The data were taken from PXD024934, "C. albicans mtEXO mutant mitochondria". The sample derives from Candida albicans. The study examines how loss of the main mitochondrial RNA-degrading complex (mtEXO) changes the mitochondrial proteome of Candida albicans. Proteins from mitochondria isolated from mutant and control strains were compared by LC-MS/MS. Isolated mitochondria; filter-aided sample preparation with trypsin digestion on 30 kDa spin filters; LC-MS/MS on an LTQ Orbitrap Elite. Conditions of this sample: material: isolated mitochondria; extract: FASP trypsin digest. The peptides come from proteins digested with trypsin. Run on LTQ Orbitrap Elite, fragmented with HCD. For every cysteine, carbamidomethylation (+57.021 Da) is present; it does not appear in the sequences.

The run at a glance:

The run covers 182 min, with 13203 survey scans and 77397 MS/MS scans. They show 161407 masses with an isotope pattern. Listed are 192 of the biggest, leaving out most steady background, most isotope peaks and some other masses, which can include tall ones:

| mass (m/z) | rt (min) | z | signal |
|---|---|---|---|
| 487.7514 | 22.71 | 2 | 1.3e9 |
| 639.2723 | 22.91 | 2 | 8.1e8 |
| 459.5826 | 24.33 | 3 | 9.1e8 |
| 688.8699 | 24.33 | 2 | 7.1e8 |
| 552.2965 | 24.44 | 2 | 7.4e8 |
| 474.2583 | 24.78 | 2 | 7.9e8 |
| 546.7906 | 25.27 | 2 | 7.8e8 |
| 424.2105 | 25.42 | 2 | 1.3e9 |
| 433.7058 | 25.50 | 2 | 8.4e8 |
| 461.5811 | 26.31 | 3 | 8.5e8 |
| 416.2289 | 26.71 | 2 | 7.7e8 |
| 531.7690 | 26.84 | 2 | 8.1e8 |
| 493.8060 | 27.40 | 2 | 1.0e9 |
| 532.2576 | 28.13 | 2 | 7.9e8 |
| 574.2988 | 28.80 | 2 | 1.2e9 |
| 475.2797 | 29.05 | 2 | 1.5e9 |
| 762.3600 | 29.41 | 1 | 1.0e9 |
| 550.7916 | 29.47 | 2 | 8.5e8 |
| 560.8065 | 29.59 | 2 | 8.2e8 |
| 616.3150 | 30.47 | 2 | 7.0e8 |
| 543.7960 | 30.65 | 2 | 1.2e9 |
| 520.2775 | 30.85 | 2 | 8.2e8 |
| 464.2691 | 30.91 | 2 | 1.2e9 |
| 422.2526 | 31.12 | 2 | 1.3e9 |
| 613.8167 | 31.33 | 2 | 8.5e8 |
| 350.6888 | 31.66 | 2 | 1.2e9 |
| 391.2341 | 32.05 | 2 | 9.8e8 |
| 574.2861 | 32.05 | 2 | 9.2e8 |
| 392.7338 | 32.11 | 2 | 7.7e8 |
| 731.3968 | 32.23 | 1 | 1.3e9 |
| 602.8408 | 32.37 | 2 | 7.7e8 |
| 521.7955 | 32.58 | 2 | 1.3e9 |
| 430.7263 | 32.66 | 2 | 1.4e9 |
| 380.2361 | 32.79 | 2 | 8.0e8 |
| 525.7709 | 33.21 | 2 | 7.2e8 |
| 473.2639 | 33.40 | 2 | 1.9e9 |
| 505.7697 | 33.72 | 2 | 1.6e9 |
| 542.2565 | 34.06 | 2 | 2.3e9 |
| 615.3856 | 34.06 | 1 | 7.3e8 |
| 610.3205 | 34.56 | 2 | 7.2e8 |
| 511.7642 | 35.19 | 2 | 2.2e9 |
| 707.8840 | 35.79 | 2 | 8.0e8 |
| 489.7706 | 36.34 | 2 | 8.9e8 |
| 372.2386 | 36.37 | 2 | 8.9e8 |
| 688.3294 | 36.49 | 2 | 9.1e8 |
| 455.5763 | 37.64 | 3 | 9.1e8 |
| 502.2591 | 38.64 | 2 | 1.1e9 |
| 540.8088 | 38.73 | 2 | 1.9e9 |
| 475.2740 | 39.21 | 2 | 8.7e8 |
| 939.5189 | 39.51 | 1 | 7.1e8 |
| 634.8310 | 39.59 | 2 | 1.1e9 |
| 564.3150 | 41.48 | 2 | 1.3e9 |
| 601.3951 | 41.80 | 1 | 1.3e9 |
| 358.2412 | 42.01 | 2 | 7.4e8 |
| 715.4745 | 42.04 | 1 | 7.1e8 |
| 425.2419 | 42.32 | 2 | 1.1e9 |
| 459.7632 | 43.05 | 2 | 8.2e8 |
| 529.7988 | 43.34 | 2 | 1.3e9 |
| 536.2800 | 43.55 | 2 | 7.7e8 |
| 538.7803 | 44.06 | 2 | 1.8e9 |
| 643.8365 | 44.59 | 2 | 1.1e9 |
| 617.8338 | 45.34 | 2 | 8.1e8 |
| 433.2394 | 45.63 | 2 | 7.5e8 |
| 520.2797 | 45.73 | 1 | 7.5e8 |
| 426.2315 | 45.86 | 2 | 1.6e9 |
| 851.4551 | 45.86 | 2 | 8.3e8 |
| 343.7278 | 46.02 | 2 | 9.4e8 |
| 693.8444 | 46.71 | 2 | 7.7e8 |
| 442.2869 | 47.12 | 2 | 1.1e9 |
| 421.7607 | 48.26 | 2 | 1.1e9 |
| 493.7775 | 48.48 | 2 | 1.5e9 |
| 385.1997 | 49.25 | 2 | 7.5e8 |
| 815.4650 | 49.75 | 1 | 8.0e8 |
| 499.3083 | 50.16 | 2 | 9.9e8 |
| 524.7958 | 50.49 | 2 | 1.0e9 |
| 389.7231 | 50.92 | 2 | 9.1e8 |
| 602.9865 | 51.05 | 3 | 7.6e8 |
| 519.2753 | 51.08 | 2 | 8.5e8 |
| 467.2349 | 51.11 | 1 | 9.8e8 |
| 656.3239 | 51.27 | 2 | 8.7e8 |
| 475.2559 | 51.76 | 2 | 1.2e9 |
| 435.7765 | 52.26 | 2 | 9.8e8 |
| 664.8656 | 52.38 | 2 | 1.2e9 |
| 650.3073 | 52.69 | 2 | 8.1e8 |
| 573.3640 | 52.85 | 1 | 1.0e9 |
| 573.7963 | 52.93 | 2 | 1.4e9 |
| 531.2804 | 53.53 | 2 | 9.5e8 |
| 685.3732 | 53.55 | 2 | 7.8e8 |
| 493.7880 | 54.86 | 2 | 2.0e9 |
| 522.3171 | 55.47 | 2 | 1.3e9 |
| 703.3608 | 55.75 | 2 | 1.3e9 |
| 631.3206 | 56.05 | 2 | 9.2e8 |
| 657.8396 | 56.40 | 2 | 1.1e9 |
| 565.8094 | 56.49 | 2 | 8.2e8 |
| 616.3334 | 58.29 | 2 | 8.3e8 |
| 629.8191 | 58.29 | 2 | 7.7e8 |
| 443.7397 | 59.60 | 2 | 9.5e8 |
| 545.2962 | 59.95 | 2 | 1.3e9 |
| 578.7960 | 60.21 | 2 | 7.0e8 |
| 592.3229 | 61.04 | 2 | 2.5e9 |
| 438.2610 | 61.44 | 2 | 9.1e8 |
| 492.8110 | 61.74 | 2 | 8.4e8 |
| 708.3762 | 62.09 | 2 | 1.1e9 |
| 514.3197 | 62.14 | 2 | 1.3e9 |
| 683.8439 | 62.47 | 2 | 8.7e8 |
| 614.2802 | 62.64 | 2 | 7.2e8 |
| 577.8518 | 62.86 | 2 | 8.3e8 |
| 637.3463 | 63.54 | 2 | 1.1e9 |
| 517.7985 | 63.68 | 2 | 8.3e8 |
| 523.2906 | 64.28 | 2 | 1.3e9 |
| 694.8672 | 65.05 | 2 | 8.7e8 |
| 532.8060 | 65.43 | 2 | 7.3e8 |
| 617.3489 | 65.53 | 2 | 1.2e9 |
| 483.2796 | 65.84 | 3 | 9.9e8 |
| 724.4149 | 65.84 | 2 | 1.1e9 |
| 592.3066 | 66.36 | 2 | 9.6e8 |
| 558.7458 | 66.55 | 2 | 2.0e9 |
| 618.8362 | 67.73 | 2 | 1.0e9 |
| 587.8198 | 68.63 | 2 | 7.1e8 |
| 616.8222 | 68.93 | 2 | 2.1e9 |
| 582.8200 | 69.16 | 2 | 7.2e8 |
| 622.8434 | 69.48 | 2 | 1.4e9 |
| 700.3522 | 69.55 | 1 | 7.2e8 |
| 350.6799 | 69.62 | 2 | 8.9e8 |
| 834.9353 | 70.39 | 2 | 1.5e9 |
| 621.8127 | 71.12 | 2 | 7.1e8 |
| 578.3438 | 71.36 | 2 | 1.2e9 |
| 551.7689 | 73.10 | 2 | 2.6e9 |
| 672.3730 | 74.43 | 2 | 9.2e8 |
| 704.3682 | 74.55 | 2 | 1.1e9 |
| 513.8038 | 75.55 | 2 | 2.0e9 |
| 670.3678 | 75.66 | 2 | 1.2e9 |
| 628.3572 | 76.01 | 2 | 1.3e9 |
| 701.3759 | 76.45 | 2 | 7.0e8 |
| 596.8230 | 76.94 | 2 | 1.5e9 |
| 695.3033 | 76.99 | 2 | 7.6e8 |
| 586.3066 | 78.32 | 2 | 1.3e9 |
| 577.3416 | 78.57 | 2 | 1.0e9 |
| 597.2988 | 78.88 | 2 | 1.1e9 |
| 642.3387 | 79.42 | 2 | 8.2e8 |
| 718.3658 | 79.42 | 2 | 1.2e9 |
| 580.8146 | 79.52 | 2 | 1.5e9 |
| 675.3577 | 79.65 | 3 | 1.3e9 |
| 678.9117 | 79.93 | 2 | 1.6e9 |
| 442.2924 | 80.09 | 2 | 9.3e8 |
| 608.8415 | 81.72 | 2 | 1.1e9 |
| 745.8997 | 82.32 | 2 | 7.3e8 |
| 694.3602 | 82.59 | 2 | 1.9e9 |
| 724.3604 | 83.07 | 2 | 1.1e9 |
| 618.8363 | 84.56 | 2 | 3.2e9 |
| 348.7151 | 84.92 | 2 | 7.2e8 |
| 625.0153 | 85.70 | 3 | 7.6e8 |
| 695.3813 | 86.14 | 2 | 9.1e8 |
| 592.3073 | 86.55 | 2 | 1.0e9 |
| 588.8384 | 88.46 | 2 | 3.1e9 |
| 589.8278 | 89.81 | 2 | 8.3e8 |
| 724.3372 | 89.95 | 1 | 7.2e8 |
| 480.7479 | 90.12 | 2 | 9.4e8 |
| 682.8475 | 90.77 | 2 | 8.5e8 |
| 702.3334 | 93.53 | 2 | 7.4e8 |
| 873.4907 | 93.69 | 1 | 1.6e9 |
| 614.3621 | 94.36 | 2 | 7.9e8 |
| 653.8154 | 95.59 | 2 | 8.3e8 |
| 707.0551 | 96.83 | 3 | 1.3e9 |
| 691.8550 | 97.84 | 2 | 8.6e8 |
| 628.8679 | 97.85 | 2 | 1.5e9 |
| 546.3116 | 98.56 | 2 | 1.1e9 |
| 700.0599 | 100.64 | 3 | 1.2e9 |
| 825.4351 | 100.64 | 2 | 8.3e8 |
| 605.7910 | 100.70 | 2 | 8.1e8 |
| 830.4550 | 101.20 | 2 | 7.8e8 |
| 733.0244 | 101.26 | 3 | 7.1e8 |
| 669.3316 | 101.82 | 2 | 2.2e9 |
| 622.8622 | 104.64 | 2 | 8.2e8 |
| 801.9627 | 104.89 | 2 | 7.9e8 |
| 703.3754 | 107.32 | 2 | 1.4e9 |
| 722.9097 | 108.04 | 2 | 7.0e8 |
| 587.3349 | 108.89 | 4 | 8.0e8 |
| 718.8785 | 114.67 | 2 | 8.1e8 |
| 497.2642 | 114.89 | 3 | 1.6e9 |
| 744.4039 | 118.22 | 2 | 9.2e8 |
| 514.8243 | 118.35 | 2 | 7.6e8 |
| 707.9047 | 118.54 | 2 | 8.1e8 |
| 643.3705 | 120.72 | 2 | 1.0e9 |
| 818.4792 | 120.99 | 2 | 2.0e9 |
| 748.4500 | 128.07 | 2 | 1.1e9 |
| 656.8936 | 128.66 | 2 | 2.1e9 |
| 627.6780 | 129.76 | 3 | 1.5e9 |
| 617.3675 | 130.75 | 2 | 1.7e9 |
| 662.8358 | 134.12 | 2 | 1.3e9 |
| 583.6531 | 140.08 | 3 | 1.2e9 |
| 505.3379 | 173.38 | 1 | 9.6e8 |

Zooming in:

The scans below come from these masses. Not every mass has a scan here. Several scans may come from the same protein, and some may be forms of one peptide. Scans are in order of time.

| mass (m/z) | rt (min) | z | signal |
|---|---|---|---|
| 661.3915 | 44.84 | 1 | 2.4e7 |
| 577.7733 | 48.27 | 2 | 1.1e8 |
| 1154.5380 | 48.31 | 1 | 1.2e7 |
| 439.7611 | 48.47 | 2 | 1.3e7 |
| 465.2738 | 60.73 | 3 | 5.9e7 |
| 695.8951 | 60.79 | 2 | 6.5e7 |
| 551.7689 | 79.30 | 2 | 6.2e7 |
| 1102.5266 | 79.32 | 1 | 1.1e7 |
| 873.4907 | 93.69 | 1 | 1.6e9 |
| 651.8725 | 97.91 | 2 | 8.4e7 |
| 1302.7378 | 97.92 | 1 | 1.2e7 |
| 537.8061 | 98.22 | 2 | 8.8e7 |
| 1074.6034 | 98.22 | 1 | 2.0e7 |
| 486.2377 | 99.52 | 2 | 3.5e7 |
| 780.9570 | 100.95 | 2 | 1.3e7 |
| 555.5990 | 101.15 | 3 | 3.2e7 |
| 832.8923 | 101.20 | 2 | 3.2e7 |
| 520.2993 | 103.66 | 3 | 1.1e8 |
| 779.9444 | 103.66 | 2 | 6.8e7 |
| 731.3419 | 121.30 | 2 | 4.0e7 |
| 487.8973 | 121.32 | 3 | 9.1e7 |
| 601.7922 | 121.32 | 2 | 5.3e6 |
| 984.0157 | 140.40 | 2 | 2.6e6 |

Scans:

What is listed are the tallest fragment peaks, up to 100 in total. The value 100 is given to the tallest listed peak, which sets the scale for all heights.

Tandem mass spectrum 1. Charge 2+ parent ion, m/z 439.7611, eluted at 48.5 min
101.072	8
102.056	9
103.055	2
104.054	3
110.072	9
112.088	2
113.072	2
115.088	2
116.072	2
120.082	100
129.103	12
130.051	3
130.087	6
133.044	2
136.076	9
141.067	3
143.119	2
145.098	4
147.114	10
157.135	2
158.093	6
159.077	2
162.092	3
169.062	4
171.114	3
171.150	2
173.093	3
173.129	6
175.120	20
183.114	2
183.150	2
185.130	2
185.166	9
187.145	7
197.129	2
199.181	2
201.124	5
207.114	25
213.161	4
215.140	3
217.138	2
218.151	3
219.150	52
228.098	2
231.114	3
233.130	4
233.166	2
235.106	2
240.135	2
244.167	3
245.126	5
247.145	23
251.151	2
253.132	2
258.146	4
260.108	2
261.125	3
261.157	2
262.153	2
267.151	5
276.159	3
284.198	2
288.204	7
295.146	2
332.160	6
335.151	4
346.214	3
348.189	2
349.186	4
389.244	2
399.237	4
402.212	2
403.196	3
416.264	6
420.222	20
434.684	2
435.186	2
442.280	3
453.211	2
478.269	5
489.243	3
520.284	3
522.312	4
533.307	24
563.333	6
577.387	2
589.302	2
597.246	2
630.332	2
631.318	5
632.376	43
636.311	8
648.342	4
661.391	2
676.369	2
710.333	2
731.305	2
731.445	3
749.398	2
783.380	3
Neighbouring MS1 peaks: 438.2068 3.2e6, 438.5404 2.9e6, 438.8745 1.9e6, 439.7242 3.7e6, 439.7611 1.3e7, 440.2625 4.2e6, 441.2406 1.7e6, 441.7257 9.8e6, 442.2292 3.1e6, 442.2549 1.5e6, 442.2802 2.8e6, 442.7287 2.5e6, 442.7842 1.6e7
Possible identities:
1. FVVIASSR, 0.99
Fragment ions: 175.120 -> y1; 262.153 -> y2; 349.186 -> y3; 420.222 -> y4; 533.307 -> y5; 632.376 -> y6; 731.445 -> y7; 247.145 -> b2; 346.214 -> b3; 158.093 -> y1-17; 245.126 -> y2-17; 332.160 -> y3-17; 402.212 -> y4-18; 403.196 -> y4-17; 219.150 -> a2; 141.067 -> int. AS-18; 157.135 -> int. IA-28; 159.077 -> int. AS; 185.130 -> int. IA; 185.166 -> int. VI-28; 213.161 -> int. VI; 284.198 -> int. VIA; 112.088 -> immonium R-17; 120.082 -> immonium F

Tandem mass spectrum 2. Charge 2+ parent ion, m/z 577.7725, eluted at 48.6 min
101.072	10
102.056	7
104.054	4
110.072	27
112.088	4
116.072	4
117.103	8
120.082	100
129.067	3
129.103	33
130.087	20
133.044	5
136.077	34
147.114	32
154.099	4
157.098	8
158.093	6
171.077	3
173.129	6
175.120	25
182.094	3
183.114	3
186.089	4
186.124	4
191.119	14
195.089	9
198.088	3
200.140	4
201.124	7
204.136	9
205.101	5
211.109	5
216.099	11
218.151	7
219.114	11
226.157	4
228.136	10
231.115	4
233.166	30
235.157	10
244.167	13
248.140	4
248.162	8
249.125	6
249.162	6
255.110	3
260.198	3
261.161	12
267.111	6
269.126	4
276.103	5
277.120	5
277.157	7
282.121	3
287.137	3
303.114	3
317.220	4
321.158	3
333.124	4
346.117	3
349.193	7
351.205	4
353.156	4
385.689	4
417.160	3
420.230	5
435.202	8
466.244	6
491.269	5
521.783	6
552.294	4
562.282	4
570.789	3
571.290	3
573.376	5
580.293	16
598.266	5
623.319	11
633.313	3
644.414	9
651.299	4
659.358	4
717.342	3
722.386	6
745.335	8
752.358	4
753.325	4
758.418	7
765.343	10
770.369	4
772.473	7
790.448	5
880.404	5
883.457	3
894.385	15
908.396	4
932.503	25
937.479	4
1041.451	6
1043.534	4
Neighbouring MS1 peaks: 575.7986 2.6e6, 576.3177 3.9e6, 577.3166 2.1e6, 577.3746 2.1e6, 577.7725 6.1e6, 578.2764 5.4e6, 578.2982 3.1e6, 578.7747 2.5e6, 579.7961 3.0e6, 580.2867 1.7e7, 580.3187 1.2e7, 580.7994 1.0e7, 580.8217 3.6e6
Possible identities:
1. IFENCAAMAK, 0.99
Fragment ions: 147.114 -> y1; 218.151 -> y2; 349.193 -> y3; 420.230 -> y4; 491.269 -> y5; 651.299 -> y6; 765.343 -> y7; 894.385 -> y8; 1041.451 -> y9; 261.161 -> b2; 129.103 -> y1-18; 130.087 -> y1-17; 200.140 -> y2-18; 201.124 -> y2-17; 233.166 -> a2; 303.114 -> int. CAA; 346.117 -> int. NCA; 417.160 -> int. NCAA; 102.056 -> immonium E; 104.054 -> immonium M; 120.082 -> immonium F; 133.044 -> immonium C(cam)

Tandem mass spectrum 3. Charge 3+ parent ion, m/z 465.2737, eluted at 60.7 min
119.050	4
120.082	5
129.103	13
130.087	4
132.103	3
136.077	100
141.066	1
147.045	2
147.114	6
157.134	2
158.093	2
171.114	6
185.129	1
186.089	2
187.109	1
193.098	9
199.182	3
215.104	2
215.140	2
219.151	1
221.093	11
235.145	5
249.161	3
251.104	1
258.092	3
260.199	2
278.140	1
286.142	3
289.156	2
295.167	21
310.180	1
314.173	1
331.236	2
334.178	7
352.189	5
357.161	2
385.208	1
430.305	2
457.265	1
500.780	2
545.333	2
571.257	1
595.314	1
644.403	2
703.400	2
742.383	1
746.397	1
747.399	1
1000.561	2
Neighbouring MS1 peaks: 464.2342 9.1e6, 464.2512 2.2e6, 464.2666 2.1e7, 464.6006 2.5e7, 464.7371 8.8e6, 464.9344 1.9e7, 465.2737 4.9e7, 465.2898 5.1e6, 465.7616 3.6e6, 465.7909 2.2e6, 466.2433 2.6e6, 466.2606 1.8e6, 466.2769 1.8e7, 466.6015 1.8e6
Possible identities:
1. YVKPCVVDVAIK as its M+3 isotope, 0.90
Fragment ions: 147.114 -> y1; 260.199 -> y2; 331.236 -> y3; 430.305 -> y4; 545.333 -> y5; 644.403 -> y6; 1000.561 -> y9; 500.780 -> y9^2+; 129.103 -> y1-18; 130.087 -> y1-17; 235.145 -> a2; 157.134 -> int. AI-28; 171.114 -> int. VA; 185.129 -> int. AI; 187.109 -> int. VD-28; 215.104 -> int. VD; 258.092 -> int. PC; 286.142 -> int. DVA; 314.173 -> int. VVD; 357.161 -> int. PCV; 385.208 -> int. VDVA; 571.257 -> int. PCVVD; 136.077 -> immonium Y

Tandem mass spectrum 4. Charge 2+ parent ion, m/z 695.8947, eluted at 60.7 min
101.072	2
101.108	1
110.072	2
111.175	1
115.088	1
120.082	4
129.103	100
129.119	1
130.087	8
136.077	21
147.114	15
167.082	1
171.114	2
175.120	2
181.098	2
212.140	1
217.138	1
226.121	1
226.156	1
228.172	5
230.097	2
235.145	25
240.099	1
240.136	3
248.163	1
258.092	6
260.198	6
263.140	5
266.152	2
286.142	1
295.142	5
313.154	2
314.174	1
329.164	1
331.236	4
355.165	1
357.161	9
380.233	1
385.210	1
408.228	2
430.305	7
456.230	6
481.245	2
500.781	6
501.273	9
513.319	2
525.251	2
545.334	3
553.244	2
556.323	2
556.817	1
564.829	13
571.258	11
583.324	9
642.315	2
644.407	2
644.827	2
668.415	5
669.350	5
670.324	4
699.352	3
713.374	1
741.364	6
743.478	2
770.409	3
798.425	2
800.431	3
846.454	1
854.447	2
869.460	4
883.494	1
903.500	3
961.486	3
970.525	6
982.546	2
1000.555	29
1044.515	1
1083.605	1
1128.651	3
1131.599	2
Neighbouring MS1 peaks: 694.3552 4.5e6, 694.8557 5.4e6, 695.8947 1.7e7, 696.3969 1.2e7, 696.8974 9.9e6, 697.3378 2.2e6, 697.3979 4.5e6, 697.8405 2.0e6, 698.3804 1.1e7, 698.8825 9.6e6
Possible identities:
1. YVKPCVVDVAIK, 0.99
Fragment ions: 147.114 -> y1; 260.198 -> y2; 331.236 -> y3; 430.305 -> y4; 545.334 -> y5; 644.407 -> y6; 903.500 -> y8; 1000.555 -> y9; 500.781 -> y9^2+; 1128.651 -> y10; 564.829 -> y10^2+; 263.140 -> b2; 846.454 -> b7; 961.486 -> b8; 481.245 -> b8^2+; 1131.599 -> b10; 129.103 -> y1-18; 130.087 -> y1-17; 982.546 -> y9-18; 235.145 -> a2; 286.142 -> int. DVA; 314.174 -> int. VVD; 357.161 -> int. PCV; 385.210 -> int. VDVA; 456.230 -> int. PCVV; 571.258 -> int. PCVVD; 670.324 -> int. PCVVDV; 101.108 -> immonium K; 136.077 -> immonium Y

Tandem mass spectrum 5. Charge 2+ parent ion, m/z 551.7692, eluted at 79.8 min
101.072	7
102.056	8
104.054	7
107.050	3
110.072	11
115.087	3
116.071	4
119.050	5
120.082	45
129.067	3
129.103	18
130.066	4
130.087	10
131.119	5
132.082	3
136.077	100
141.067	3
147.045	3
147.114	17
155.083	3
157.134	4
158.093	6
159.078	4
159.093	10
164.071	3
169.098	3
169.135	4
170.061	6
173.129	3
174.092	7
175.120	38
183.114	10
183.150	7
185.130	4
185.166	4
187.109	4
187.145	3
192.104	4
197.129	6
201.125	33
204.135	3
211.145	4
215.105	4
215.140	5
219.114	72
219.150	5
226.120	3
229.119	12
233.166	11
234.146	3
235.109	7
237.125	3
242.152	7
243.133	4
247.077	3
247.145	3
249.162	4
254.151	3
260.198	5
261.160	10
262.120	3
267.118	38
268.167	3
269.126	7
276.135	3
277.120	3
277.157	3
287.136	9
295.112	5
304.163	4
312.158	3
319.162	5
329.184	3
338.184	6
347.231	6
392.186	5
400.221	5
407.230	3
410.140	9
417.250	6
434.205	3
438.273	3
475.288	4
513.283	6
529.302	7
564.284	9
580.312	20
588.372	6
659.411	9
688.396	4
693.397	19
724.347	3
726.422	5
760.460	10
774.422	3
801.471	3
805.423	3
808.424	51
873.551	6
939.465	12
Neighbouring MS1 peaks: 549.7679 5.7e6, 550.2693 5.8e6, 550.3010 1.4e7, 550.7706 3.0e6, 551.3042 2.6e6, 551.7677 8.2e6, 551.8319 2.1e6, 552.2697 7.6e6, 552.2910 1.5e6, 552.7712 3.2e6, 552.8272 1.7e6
Possible identities:
1. YMDIYLER, 0.99
Fragment ions: 175.120 -> y1; 304.163 -> y2; 417.250 -> y3; 580.312 -> y4; 693.397 -> y5; 808.424 -> y6; 939.465 -> y7; 295.112 -> b2; 410.140 -> b3; 158.093 -> y1-17; 287.136 -> y2-17; 400.221 -> y3-17; 267.118 -> a2; 392.186 -> int. DIY; 102.056 -> immonium E; 104.054 -> immonium M; 136.077 -> immonium Y
Further peaks fit a co-eluting peptide: EVLTAIQSLK [z=2] - 147.114 -> y1; 229.119 -> b2; 260.198 -> y2; 347.231 -> y3; 475.288 -> y4; 588.372 -> y5; 659.411 -> y6; 760.460 -> y7; 873.551 -> y8

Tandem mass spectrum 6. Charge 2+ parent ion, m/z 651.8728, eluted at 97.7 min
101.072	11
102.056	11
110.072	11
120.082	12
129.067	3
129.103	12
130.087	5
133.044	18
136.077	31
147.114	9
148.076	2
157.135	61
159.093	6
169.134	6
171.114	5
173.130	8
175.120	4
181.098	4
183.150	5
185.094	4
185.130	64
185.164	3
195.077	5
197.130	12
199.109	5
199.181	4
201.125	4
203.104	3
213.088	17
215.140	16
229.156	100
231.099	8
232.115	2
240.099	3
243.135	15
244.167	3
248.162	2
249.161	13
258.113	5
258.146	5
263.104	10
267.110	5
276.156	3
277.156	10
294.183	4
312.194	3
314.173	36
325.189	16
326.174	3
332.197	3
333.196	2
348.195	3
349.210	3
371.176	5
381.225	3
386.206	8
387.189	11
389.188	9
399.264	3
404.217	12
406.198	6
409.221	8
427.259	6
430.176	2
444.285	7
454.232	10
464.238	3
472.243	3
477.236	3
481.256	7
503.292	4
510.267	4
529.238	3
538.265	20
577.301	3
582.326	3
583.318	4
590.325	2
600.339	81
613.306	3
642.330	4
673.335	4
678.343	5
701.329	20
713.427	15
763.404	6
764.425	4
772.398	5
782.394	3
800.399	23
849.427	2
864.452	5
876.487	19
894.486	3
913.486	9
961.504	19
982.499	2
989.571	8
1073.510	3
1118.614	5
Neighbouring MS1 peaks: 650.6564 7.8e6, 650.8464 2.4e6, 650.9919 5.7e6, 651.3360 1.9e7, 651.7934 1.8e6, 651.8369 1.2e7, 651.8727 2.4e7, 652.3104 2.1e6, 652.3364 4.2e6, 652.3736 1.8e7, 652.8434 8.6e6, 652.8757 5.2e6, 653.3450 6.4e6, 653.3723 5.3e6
Possible identities:
1. ALEIYIPVQEK, 0.99
Fragment ions: 147.114 -> y1; 276.156 -> y2; 404.217 -> y3; 503.292 -> y4; 600.339 -> y5; 713.427 -> y6; 876.487 -> y7; 989.571 -> y8; 1118.614 -> y9; 185.130 -> b2; 314.173 -> b3; 427.259 -> b4; 590.325 -> b5; 129.103 -> y1-18; 130.087 -> y1-17; 258.146 -> y2-18; 386.206 -> y3-18; 387.189 -> y3-17; 582.326 -> y5-18; 583.318 -> y5-17; 157.135 -> a2; 399.264 -> a4; 325.189 -> int. PVQ; 406.198 -> int. EIY; 454.232 -> int. PVQE; 101.072 -> immonium Q; 102.056 -> immonium E; 136.077 -> immonium Y
Further peaks fit a co-eluting peptide: ETIPTLWDTTK [z=2] - 231.099 -> b2; 248.162 -> y2; 349.210 -> y3; 464.238 -> y4; 763.404 -> y6; 864.452 -> y7; 961.504 -> y8

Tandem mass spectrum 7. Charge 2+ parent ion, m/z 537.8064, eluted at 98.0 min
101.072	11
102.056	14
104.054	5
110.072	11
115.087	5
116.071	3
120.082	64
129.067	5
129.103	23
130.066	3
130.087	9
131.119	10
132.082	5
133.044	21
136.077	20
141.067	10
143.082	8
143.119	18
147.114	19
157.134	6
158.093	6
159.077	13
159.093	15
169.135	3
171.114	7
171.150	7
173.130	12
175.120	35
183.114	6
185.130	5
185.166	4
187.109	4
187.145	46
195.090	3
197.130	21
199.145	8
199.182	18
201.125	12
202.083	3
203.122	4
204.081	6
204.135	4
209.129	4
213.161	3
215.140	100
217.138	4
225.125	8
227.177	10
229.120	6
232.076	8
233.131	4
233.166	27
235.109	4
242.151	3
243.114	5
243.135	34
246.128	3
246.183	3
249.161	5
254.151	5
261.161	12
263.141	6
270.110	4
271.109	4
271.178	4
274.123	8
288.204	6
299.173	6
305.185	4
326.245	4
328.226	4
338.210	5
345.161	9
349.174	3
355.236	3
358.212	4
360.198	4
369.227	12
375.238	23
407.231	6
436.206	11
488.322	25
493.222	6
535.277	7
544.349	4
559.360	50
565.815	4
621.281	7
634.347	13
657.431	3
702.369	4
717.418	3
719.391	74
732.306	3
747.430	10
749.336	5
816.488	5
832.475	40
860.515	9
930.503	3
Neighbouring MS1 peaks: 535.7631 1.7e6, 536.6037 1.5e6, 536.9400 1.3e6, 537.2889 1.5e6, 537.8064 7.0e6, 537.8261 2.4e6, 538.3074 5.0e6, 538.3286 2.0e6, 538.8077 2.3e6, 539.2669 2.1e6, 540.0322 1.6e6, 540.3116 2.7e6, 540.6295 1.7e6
Possible identities:
1. ELLCALSLR, 0.99
Fragment ions: 175.120 -> y1; 288.204 -> y2; 375.238 -> y3; 488.322 -> y4; 559.360 -> y5; 719.391 -> y6; 360.198 -> y6^2+; 832.475 -> y7; 243.135 -> b2; 158.093 -> y1-17; 271.178 -> y2-17; 358.212 -> y3-17; 702.369 -> y6-17; 225.125 -> b2-18; 338.210 -> b3-18; 102.056 -> a1; 215.140 -> a2; 328.226 -> a3; 345.161 -> int. LCA; 133.044 -> immonium C(cam)
Further peaks fit a co-eluting peptide: TLLIVVSSDK [z=2] - 147.114 -> y1; 349.174 -> y3; 436.206 -> y4; 535.277 -> y5; 634.347 -> y6; 747.430 -> y7; 860.515 -> y8

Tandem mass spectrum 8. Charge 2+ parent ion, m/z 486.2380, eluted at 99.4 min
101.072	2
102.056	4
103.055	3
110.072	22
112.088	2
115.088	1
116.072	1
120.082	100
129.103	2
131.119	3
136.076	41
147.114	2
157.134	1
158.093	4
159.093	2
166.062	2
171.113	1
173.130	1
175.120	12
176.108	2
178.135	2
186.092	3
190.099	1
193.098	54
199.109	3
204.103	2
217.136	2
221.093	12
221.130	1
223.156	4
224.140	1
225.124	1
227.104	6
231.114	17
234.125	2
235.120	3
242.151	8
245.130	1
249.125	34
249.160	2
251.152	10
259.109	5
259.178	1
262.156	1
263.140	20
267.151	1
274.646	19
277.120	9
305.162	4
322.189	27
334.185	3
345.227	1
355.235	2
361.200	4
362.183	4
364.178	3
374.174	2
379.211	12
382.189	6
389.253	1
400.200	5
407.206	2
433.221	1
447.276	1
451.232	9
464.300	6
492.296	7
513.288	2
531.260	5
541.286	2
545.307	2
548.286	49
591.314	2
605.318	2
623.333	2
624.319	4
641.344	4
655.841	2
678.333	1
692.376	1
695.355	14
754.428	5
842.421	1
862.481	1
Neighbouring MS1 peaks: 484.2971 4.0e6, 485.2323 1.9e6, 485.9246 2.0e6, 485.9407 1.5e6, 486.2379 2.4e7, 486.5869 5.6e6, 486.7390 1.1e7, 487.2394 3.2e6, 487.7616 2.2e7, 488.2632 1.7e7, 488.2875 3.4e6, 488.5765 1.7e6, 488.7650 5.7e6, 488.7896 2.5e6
Possible identities:
1. EFFPEFR, 0.99
Fragment ions: 175.120 -> y1; 322.189 -> y2; 451.232 -> y3; 548.286 -> y4; 274.646 -> y4^2+; 695.355 -> y5; 842.421 -> y6; 277.120 -> b2; 158.093 -> y1-17; 305.162 -> y2-17; 433.221 -> y3-18; 531.260 -> y4-17; 678.333 -> y5-17; 259.109 -> b2-18; 102.056 -> a1; 249.125 -> a2; 199.109 -> int. PE-28; 217.136 -> int. FP-28; 227.104 -> int. PE; 245.130 -> int. FP; 374.174 -> int. FPE; 112.088 -> immonium R-17; 120.082 -> immonium F

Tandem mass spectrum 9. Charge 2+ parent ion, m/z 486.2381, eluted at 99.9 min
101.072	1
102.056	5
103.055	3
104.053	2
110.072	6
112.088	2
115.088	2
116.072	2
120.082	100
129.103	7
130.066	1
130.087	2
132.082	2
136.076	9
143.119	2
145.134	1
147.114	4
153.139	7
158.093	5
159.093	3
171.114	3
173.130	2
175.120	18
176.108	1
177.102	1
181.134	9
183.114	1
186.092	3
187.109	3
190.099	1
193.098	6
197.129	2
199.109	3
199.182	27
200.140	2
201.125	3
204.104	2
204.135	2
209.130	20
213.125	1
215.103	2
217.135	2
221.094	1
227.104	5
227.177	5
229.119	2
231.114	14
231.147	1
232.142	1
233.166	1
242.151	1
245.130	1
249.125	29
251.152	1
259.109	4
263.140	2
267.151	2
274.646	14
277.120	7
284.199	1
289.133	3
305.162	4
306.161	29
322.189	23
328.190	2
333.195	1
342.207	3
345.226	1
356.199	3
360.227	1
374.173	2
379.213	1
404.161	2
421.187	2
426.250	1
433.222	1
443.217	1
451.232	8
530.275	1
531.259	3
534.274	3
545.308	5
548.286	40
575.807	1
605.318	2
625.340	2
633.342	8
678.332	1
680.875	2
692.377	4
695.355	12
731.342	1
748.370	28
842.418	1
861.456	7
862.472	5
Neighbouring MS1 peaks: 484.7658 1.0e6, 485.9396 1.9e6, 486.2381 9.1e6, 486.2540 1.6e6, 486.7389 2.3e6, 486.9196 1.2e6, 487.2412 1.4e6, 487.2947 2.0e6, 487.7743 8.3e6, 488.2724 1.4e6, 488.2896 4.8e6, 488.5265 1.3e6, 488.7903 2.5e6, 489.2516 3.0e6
Same precursor as scan 8. Recurring here: scan 8's b2, y1, y2, y3, y4, y4^2+, y5 and y6.
Possible identities:
1. EFFPEFR, 0.99
Fragment ions: 175.120 -> y1; 322.189 -> y2; 451.232 -> y3; 548.286 -> y4; 274.646 -> y4^2+; 695.355 -> y5; 842.418 -> y6; 277.120 -> b2; 158.093 -> y1-17; 305.162 -> y2-17; 433.222 -> y3-18; 530.275 -> y4-18; 531.259 -> y4-17; 678.332 -> y5-17; 259.109 -> b2-18; 102.056 -> a1; 249.125 -> a2; 199.109 -> int. PE-28; 217.135 -> int. FP-28; 227.104 -> int. PE; 245.130 -> int. FP; 374.173 -> int. FPE; 112.088 -> immonium R-17; 120.082 -> immonium F

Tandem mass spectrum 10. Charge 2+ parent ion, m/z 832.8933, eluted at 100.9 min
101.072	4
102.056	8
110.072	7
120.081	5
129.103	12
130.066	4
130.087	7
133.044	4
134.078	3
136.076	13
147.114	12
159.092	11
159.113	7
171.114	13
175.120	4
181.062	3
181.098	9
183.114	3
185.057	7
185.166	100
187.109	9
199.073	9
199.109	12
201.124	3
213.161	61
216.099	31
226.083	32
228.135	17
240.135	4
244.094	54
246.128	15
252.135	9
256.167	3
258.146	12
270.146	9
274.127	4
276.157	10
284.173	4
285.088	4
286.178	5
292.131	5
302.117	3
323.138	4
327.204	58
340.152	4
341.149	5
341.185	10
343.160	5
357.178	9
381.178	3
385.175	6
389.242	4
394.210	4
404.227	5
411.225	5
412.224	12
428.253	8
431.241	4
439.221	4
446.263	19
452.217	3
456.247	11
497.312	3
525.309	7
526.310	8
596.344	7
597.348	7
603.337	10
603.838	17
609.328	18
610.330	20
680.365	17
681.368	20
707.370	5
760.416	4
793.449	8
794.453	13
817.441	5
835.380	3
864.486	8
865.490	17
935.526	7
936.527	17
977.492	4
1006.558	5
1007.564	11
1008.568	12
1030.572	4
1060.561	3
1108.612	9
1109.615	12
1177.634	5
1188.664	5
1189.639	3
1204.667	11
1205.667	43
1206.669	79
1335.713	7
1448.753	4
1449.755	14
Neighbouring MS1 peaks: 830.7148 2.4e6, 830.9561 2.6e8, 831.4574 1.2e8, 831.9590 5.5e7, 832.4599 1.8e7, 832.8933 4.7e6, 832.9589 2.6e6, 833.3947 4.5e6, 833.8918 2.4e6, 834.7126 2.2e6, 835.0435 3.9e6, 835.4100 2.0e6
Possible identities:
1. WDSGELSCVSIFHK, 0.90
Fragment ions: 147.114 -> y1; 284.173 -> y2; 431.241 -> y3; 977.492 -> y8; 302.117 -> b2; 129.103 -> y1-18; 130.087 -> y1-17; 102.056 -> immonium E; 110.072 -> immonium H; 120.081 -> immonium F; 133.044 -> immonium C(cam); 159.092 -> immonium W

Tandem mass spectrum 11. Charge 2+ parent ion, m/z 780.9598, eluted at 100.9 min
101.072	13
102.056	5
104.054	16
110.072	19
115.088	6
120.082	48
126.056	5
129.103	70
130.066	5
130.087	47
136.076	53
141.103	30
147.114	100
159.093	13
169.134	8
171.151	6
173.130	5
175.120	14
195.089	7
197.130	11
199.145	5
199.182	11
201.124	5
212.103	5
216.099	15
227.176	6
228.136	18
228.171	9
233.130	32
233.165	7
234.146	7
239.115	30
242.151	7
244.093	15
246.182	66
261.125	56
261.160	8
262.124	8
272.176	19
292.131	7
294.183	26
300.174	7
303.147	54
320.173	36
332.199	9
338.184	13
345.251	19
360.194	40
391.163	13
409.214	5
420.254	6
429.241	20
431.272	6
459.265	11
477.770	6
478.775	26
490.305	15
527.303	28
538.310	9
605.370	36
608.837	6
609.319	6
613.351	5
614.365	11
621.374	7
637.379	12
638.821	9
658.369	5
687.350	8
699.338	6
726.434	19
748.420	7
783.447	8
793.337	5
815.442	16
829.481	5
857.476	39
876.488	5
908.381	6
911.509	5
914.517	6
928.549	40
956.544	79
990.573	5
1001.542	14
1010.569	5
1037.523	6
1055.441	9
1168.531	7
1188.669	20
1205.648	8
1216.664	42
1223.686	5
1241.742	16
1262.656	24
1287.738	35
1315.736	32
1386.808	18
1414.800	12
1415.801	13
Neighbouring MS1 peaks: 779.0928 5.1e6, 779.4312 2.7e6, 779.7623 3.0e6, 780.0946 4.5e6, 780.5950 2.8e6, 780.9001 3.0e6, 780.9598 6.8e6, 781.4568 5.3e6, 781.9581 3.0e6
Possible identities:
1. YRPPVLMVPYVVK, 0.99
Fragment ions: 147.114 -> y1; 246.182 -> y2; 345.251 -> y3; 605.370 -> y5; 1241.742 -> y11; 621.374 -> y11^2+; 320.173 -> b2; 613.351 -> b5; 726.434 -> b6; 857.476 -> b7; 429.241 -> b7^2+; 956.544 -> b8; 478.775 -> b8^2+; 527.303 -> b9^2+; 1216.664 -> b10; 608.837 -> b10^2+; 1315.736 -> b11; 658.369 -> b11^2+; 1414.800 -> b12; 129.103 -> y1-18; 130.087 -> y1-17; 228.171 -> y2-18; 490.305 -> y4-18; 303.147 -> b2-17; 829.481 -> a7; 928.549 -> a8; 1188.669 -> a10; 1287.738 -> a11; 1386.808 -> a12; 169.134 -> int. PV-28; 171.151 -> int. VV-28; 197.130 -> int. PV; 199.145 -> int. VV; 233.130 -> int. PY-28; 261.125 -> int. PY; 294.183 -> int. PPV; 360.194 -> int. VPY; 459.265 -> int. VPYV; 538.310 -> int. PPVLM; 637.379 -> int. PPVLMV; 104.054 -> immonium M; 136.076 -> immonium Y; 1415.801 -> b12 isotope

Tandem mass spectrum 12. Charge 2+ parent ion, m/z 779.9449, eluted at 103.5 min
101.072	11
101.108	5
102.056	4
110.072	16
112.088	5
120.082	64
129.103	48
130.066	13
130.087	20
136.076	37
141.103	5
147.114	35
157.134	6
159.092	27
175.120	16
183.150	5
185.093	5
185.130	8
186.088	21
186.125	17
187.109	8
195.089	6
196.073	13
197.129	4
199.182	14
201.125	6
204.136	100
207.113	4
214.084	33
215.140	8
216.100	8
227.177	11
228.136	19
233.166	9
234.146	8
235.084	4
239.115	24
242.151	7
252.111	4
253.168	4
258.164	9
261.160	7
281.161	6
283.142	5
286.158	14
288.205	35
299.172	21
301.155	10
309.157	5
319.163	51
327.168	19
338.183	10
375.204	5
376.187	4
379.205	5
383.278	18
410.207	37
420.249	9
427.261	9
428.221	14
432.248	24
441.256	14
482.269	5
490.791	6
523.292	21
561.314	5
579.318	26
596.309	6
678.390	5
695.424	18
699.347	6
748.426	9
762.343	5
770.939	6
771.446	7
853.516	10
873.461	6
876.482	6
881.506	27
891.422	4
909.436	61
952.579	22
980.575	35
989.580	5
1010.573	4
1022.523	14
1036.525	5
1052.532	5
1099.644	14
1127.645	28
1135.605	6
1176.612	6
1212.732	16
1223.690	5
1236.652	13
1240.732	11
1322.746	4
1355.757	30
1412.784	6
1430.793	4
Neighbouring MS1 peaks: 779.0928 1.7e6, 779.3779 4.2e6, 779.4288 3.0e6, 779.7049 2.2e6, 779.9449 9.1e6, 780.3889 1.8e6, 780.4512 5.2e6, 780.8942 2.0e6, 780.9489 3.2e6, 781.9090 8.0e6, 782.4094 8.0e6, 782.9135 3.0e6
Possible identities:
1. ILRPTNWVFLDGK, 0.99
Fragment ions: 147.114 -> y1; 204.136 -> y2; 319.163 -> y3; 432.248 -> y4; 579.318 -> y5; 678.390 -> y6; 1176.612 -> y10; 227.177 -> b2; 383.278 -> b3; 695.424 -> b6; 881.506 -> b7; 441.256 -> b7^2+; 980.575 -> b8; 490.791 -> b8^2+; 1127.645 -> b9; 1240.732 -> b10; 1355.757 -> b11; 1412.784 -> b12; 129.103 -> y1-18; 130.087 -> y1-17; 186.125 -> y2-18; 187.109 -> y2-17; 301.155 -> y3-18; 199.182 -> a2; 853.516 -> a7; 952.579 -> a8; 1099.644 -> a9; 1212.732 -> a10; 770.939 -> prec-18^2+; 216.100 -> int. TN; 233.166 -> int. FL-28; 258.164 -> int. WV-28; 261.160 -> int. FL; 286.158 -> int. WV; 376.187 -> int. FLD; 101.108 -> immonium K; 112.088 -> immonium R-17; 120.082 -> immonium F; 159.092 -> immonium W; 771.446 -> prec-18^2+ isotope

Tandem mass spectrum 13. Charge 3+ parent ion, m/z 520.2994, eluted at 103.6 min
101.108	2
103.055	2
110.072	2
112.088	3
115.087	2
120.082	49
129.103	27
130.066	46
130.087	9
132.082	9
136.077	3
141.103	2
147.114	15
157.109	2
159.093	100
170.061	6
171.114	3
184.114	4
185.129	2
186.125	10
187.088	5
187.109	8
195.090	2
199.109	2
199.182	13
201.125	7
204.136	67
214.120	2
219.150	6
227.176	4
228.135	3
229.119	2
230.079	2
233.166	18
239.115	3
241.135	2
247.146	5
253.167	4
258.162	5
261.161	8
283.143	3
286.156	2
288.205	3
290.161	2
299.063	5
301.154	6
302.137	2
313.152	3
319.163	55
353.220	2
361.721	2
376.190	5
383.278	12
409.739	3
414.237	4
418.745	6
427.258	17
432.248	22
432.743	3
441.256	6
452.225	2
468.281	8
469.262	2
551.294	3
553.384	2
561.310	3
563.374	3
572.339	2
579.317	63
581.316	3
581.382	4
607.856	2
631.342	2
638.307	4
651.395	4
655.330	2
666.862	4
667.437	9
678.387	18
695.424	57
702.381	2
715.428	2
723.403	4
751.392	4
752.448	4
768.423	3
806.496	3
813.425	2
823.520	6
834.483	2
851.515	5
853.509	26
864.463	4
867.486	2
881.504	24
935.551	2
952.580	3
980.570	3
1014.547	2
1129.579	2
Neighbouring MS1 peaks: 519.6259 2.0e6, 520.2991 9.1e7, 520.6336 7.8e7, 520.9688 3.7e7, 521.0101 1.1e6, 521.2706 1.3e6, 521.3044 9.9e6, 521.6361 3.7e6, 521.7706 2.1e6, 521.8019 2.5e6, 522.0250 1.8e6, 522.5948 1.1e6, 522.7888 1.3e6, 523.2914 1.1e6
The same neutral mass as scan 12, in a different charge state and at about the same time. Shared peaks include that scan's b7^2+, b8, y1, y2, y3, y4, y5 and y6.
Possible identities:
1. ILRPTNWVFLDGK, 0.99
Fragment ions: 147.114 -> y1; 204.136 -> y2; 319.163 -> y3; 432.248 -> y4; 579.317 -> y5; 290.161 -> y5^2+; 678.387 -> y6; 864.463 -> y7; 666.862 -> y11^2+; 723.403 -> y12^2+; 227.176 -> b2; 383.278 -> b3; 581.382 -> b5; 695.424 -> b6; 881.504 -> b7; 441.256 -> b7^2+; 980.570 -> b8; 129.103 -> y1-18; 130.087 -> y1-17; 186.125 -> y2-18; 187.109 -> y2-17; 301.154 -> y3-18; 302.137 -> y3-17; 414.237 -> y4-18; 561.310 -> y5-18; 563.374 -> b5-18; 432.743 -> b7-17^2+; 199.182 -> a2; 553.384 -> a5; 853.509 -> a7; 952.580 -> a8; 171.114 -> int. PT-28; 199.109 -> int. PT; 201.125 -> int. LD-28; 219.150 -> int. VF-28; 229.119 -> int. LD; 233.166 -> int. FL-28; 247.146 -> int. VF; 258.162 -> int. WV-28; 261.161 -> int. FL; 286.156 -> int. WV; 313.152 -> int. PTN; 376.190 -> int. FLD; 101.108 -> immonium K; 112.088 -> immonium R-17; 120.082 -> immonium F; 159.093 -> immonium W

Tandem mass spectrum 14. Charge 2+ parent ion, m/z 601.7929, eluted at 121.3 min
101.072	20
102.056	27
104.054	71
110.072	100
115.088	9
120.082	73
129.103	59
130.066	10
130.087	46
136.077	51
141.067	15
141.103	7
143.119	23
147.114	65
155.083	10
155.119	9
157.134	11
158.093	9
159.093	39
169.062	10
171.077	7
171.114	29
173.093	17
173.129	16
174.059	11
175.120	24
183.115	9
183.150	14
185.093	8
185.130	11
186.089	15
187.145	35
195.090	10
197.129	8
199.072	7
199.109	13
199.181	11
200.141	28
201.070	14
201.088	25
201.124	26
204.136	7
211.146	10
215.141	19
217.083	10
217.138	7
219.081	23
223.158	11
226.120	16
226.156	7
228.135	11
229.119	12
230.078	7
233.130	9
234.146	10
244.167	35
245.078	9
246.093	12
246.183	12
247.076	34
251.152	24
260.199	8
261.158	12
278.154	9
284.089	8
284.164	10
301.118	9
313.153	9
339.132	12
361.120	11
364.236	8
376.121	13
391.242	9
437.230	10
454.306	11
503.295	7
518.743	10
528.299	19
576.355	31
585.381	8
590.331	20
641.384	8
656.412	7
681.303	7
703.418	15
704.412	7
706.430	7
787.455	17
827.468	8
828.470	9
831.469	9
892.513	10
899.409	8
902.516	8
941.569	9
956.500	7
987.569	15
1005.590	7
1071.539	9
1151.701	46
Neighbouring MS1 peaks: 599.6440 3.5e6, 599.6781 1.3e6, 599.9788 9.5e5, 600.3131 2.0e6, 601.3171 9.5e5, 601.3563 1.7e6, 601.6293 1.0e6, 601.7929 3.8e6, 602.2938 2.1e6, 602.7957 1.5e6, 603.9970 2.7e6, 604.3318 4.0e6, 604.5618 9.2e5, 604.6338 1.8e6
Possible identities:
1. MDEWIHLMK, 0.99
Fragment ions: 147.114 -> y1; 278.154 -> y2; 391.242 -> y3; 528.299 -> y4; 641.384 -> y5; 827.468 -> y6; 956.500 -> y7; 1071.539 -> y8; 247.076 -> b2; 376.121 -> b3; 129.103 -> y1-18; 130.087 -> y1-17; 219.081 -> a2; 364.236 -> int. IHL; 437.230 -> int. WIH; 102.056 -> immonium E; 104.054 -> immonium M; 110.072 -> immonium H; 159.093 -> immonium W

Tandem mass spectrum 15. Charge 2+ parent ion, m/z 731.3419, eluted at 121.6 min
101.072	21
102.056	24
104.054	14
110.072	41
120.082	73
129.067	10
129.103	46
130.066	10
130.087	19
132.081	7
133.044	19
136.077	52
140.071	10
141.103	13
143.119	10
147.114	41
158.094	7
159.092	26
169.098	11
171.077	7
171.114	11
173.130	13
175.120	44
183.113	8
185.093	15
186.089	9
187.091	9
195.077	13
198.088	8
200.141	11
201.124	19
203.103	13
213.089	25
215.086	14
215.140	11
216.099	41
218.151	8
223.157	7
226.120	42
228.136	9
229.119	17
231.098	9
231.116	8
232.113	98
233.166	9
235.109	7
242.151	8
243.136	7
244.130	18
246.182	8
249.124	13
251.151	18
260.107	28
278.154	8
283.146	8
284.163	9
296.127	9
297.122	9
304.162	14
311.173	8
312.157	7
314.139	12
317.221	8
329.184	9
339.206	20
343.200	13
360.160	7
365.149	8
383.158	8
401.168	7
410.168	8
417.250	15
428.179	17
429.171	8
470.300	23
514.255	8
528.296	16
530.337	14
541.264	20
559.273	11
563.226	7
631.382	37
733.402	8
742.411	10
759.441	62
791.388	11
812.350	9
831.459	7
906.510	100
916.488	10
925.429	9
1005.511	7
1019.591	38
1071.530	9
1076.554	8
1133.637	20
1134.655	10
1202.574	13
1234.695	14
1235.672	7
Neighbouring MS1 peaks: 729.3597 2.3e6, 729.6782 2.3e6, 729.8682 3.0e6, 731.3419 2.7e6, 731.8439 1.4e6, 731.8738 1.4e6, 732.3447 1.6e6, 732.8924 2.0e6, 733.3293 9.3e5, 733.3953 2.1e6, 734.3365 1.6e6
Compared with scan 14, this peptide measures about 259.10 Da heavier. The two peak together, so the shorter may have broken off the longer in the ion source. The peaks in common include scan 14's y1, y2, y4 and y8.
Possible identities:
1. CVMDEWIHLMK, 0.99
Fragment ions: 147.114 -> y1; 278.154 -> y2; 528.296 -> y4; 1071.530 -> y8; 1202.574 -> y9; 260.107 -> b2; 129.103 -> y1-18; 130.087 -> y1-17; 133.044 -> a1; 232.113 -> a2; 102.056 -> immonium E; 104.054 -> immonium M; 110.072 -> immonium H; 159.092 -> immonium W

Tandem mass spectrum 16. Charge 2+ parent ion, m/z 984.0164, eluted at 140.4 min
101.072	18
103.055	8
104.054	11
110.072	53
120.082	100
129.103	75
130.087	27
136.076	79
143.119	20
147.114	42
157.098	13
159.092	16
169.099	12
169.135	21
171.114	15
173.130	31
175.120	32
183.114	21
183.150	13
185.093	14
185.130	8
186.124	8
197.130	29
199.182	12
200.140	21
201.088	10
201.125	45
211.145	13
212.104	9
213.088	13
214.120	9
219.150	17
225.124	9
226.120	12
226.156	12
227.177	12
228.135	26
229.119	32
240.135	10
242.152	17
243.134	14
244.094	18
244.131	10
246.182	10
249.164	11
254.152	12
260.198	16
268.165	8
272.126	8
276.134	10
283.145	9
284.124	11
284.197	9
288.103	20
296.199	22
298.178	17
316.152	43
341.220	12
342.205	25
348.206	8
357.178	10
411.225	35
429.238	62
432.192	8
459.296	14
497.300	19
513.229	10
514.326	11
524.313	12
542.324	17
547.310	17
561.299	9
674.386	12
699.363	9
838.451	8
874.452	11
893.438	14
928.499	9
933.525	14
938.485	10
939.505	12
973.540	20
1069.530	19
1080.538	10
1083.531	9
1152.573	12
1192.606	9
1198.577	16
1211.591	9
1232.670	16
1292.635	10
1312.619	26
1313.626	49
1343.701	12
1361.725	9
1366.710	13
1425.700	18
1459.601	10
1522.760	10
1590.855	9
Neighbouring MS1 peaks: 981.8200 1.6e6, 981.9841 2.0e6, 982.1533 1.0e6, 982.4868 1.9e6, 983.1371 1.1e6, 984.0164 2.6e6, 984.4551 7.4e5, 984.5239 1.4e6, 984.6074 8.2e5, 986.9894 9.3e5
Possible identities:
1. LSLDLINEMTYTNNVVK, 0.99
Fragment ions: 147.114 -> y1; 246.182 -> y2; 459.296 -> y4; 674.386 -> y6; 938.485 -> y8; 1069.530 -> y9; 1198.577 -> y10; 1312.619 -> y11; 1425.700 -> y12; 201.125 -> b2; 429.238 -> b4; 542.324 -> b5; 129.103 -> y1-18; 130.087 -> y1-17; 183.114 -> b2-18; 296.199 -> b3-18; 411.225 -> b4-18; 524.313 -> b5-18; 173.130 -> a2; 514.326 -> a5; 316.152 -> int. SLD; 341.220 -> int. LIN; 342.205 -> int. LDL; 357.178 -> int. INE; 104.054 -> immonium M; 136.076 -> immonium Y

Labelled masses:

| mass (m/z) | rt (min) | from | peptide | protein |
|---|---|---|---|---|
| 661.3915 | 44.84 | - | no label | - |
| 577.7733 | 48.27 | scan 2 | IFENCAAMAK | ERG5 |
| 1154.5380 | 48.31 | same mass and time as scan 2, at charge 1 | IFENCAAMAK | ERG5 |
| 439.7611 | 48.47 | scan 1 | FVVIASSR | ERG5 |
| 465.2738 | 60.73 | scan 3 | YVKPCVVDVAIK as its M+3 isotope | ERG5 |
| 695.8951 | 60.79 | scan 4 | YVKPCVVDVAIK | ERG5 |
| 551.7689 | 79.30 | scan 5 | YMDIYLER | ERG5 |
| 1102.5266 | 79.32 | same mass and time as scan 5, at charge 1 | YMDIYLER | ERG5 |
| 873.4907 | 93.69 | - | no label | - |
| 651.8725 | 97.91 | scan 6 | ALEIYIPVQEK | ERG5 |
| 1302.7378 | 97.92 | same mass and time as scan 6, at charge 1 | ALEIYIPVQEK | ERG5 |
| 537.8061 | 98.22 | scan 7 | ELLCALSLR | ERG5 |
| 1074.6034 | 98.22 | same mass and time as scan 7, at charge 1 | ELLCALSLR | ERG5 |
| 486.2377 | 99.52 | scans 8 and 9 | EFFPEFR | ERG5 |
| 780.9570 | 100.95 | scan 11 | YRPPVLMVPYVVK | ERG5 |
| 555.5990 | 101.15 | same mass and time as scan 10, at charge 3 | WDSGELSCVSIFHK | ERG5 |
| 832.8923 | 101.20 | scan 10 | WDSGELSCVSIFHK | ERG5 |
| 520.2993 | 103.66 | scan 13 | ILRPTNWVFLDGK | ERG5 |
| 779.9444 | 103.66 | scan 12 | ILRPTNWVFLDGK | ERG5 |
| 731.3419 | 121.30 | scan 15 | CVMDEWIHLMK | ERG5 |
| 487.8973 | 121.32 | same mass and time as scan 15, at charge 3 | CVMDEWIHLMK | ERG5 |
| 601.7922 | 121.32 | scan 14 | MDEWIHLMK | ERG5 |
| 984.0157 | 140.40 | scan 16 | LSLDLINEMTYTNNVVK | ERG5 |

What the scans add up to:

- Scans 1, 2, 3, 4, 5, 6, 7, 8, 9, 10, 11, 12, 13, 14, 15 and 16: 13 peptides of C-22 sterol desaturase ERG5 (ERG5, G1UB11). These scans cover residues 85-106, 118-142, 159-177, 186-201, 254-263, 275-285, 361-377 and 382-394 of its 517 residues.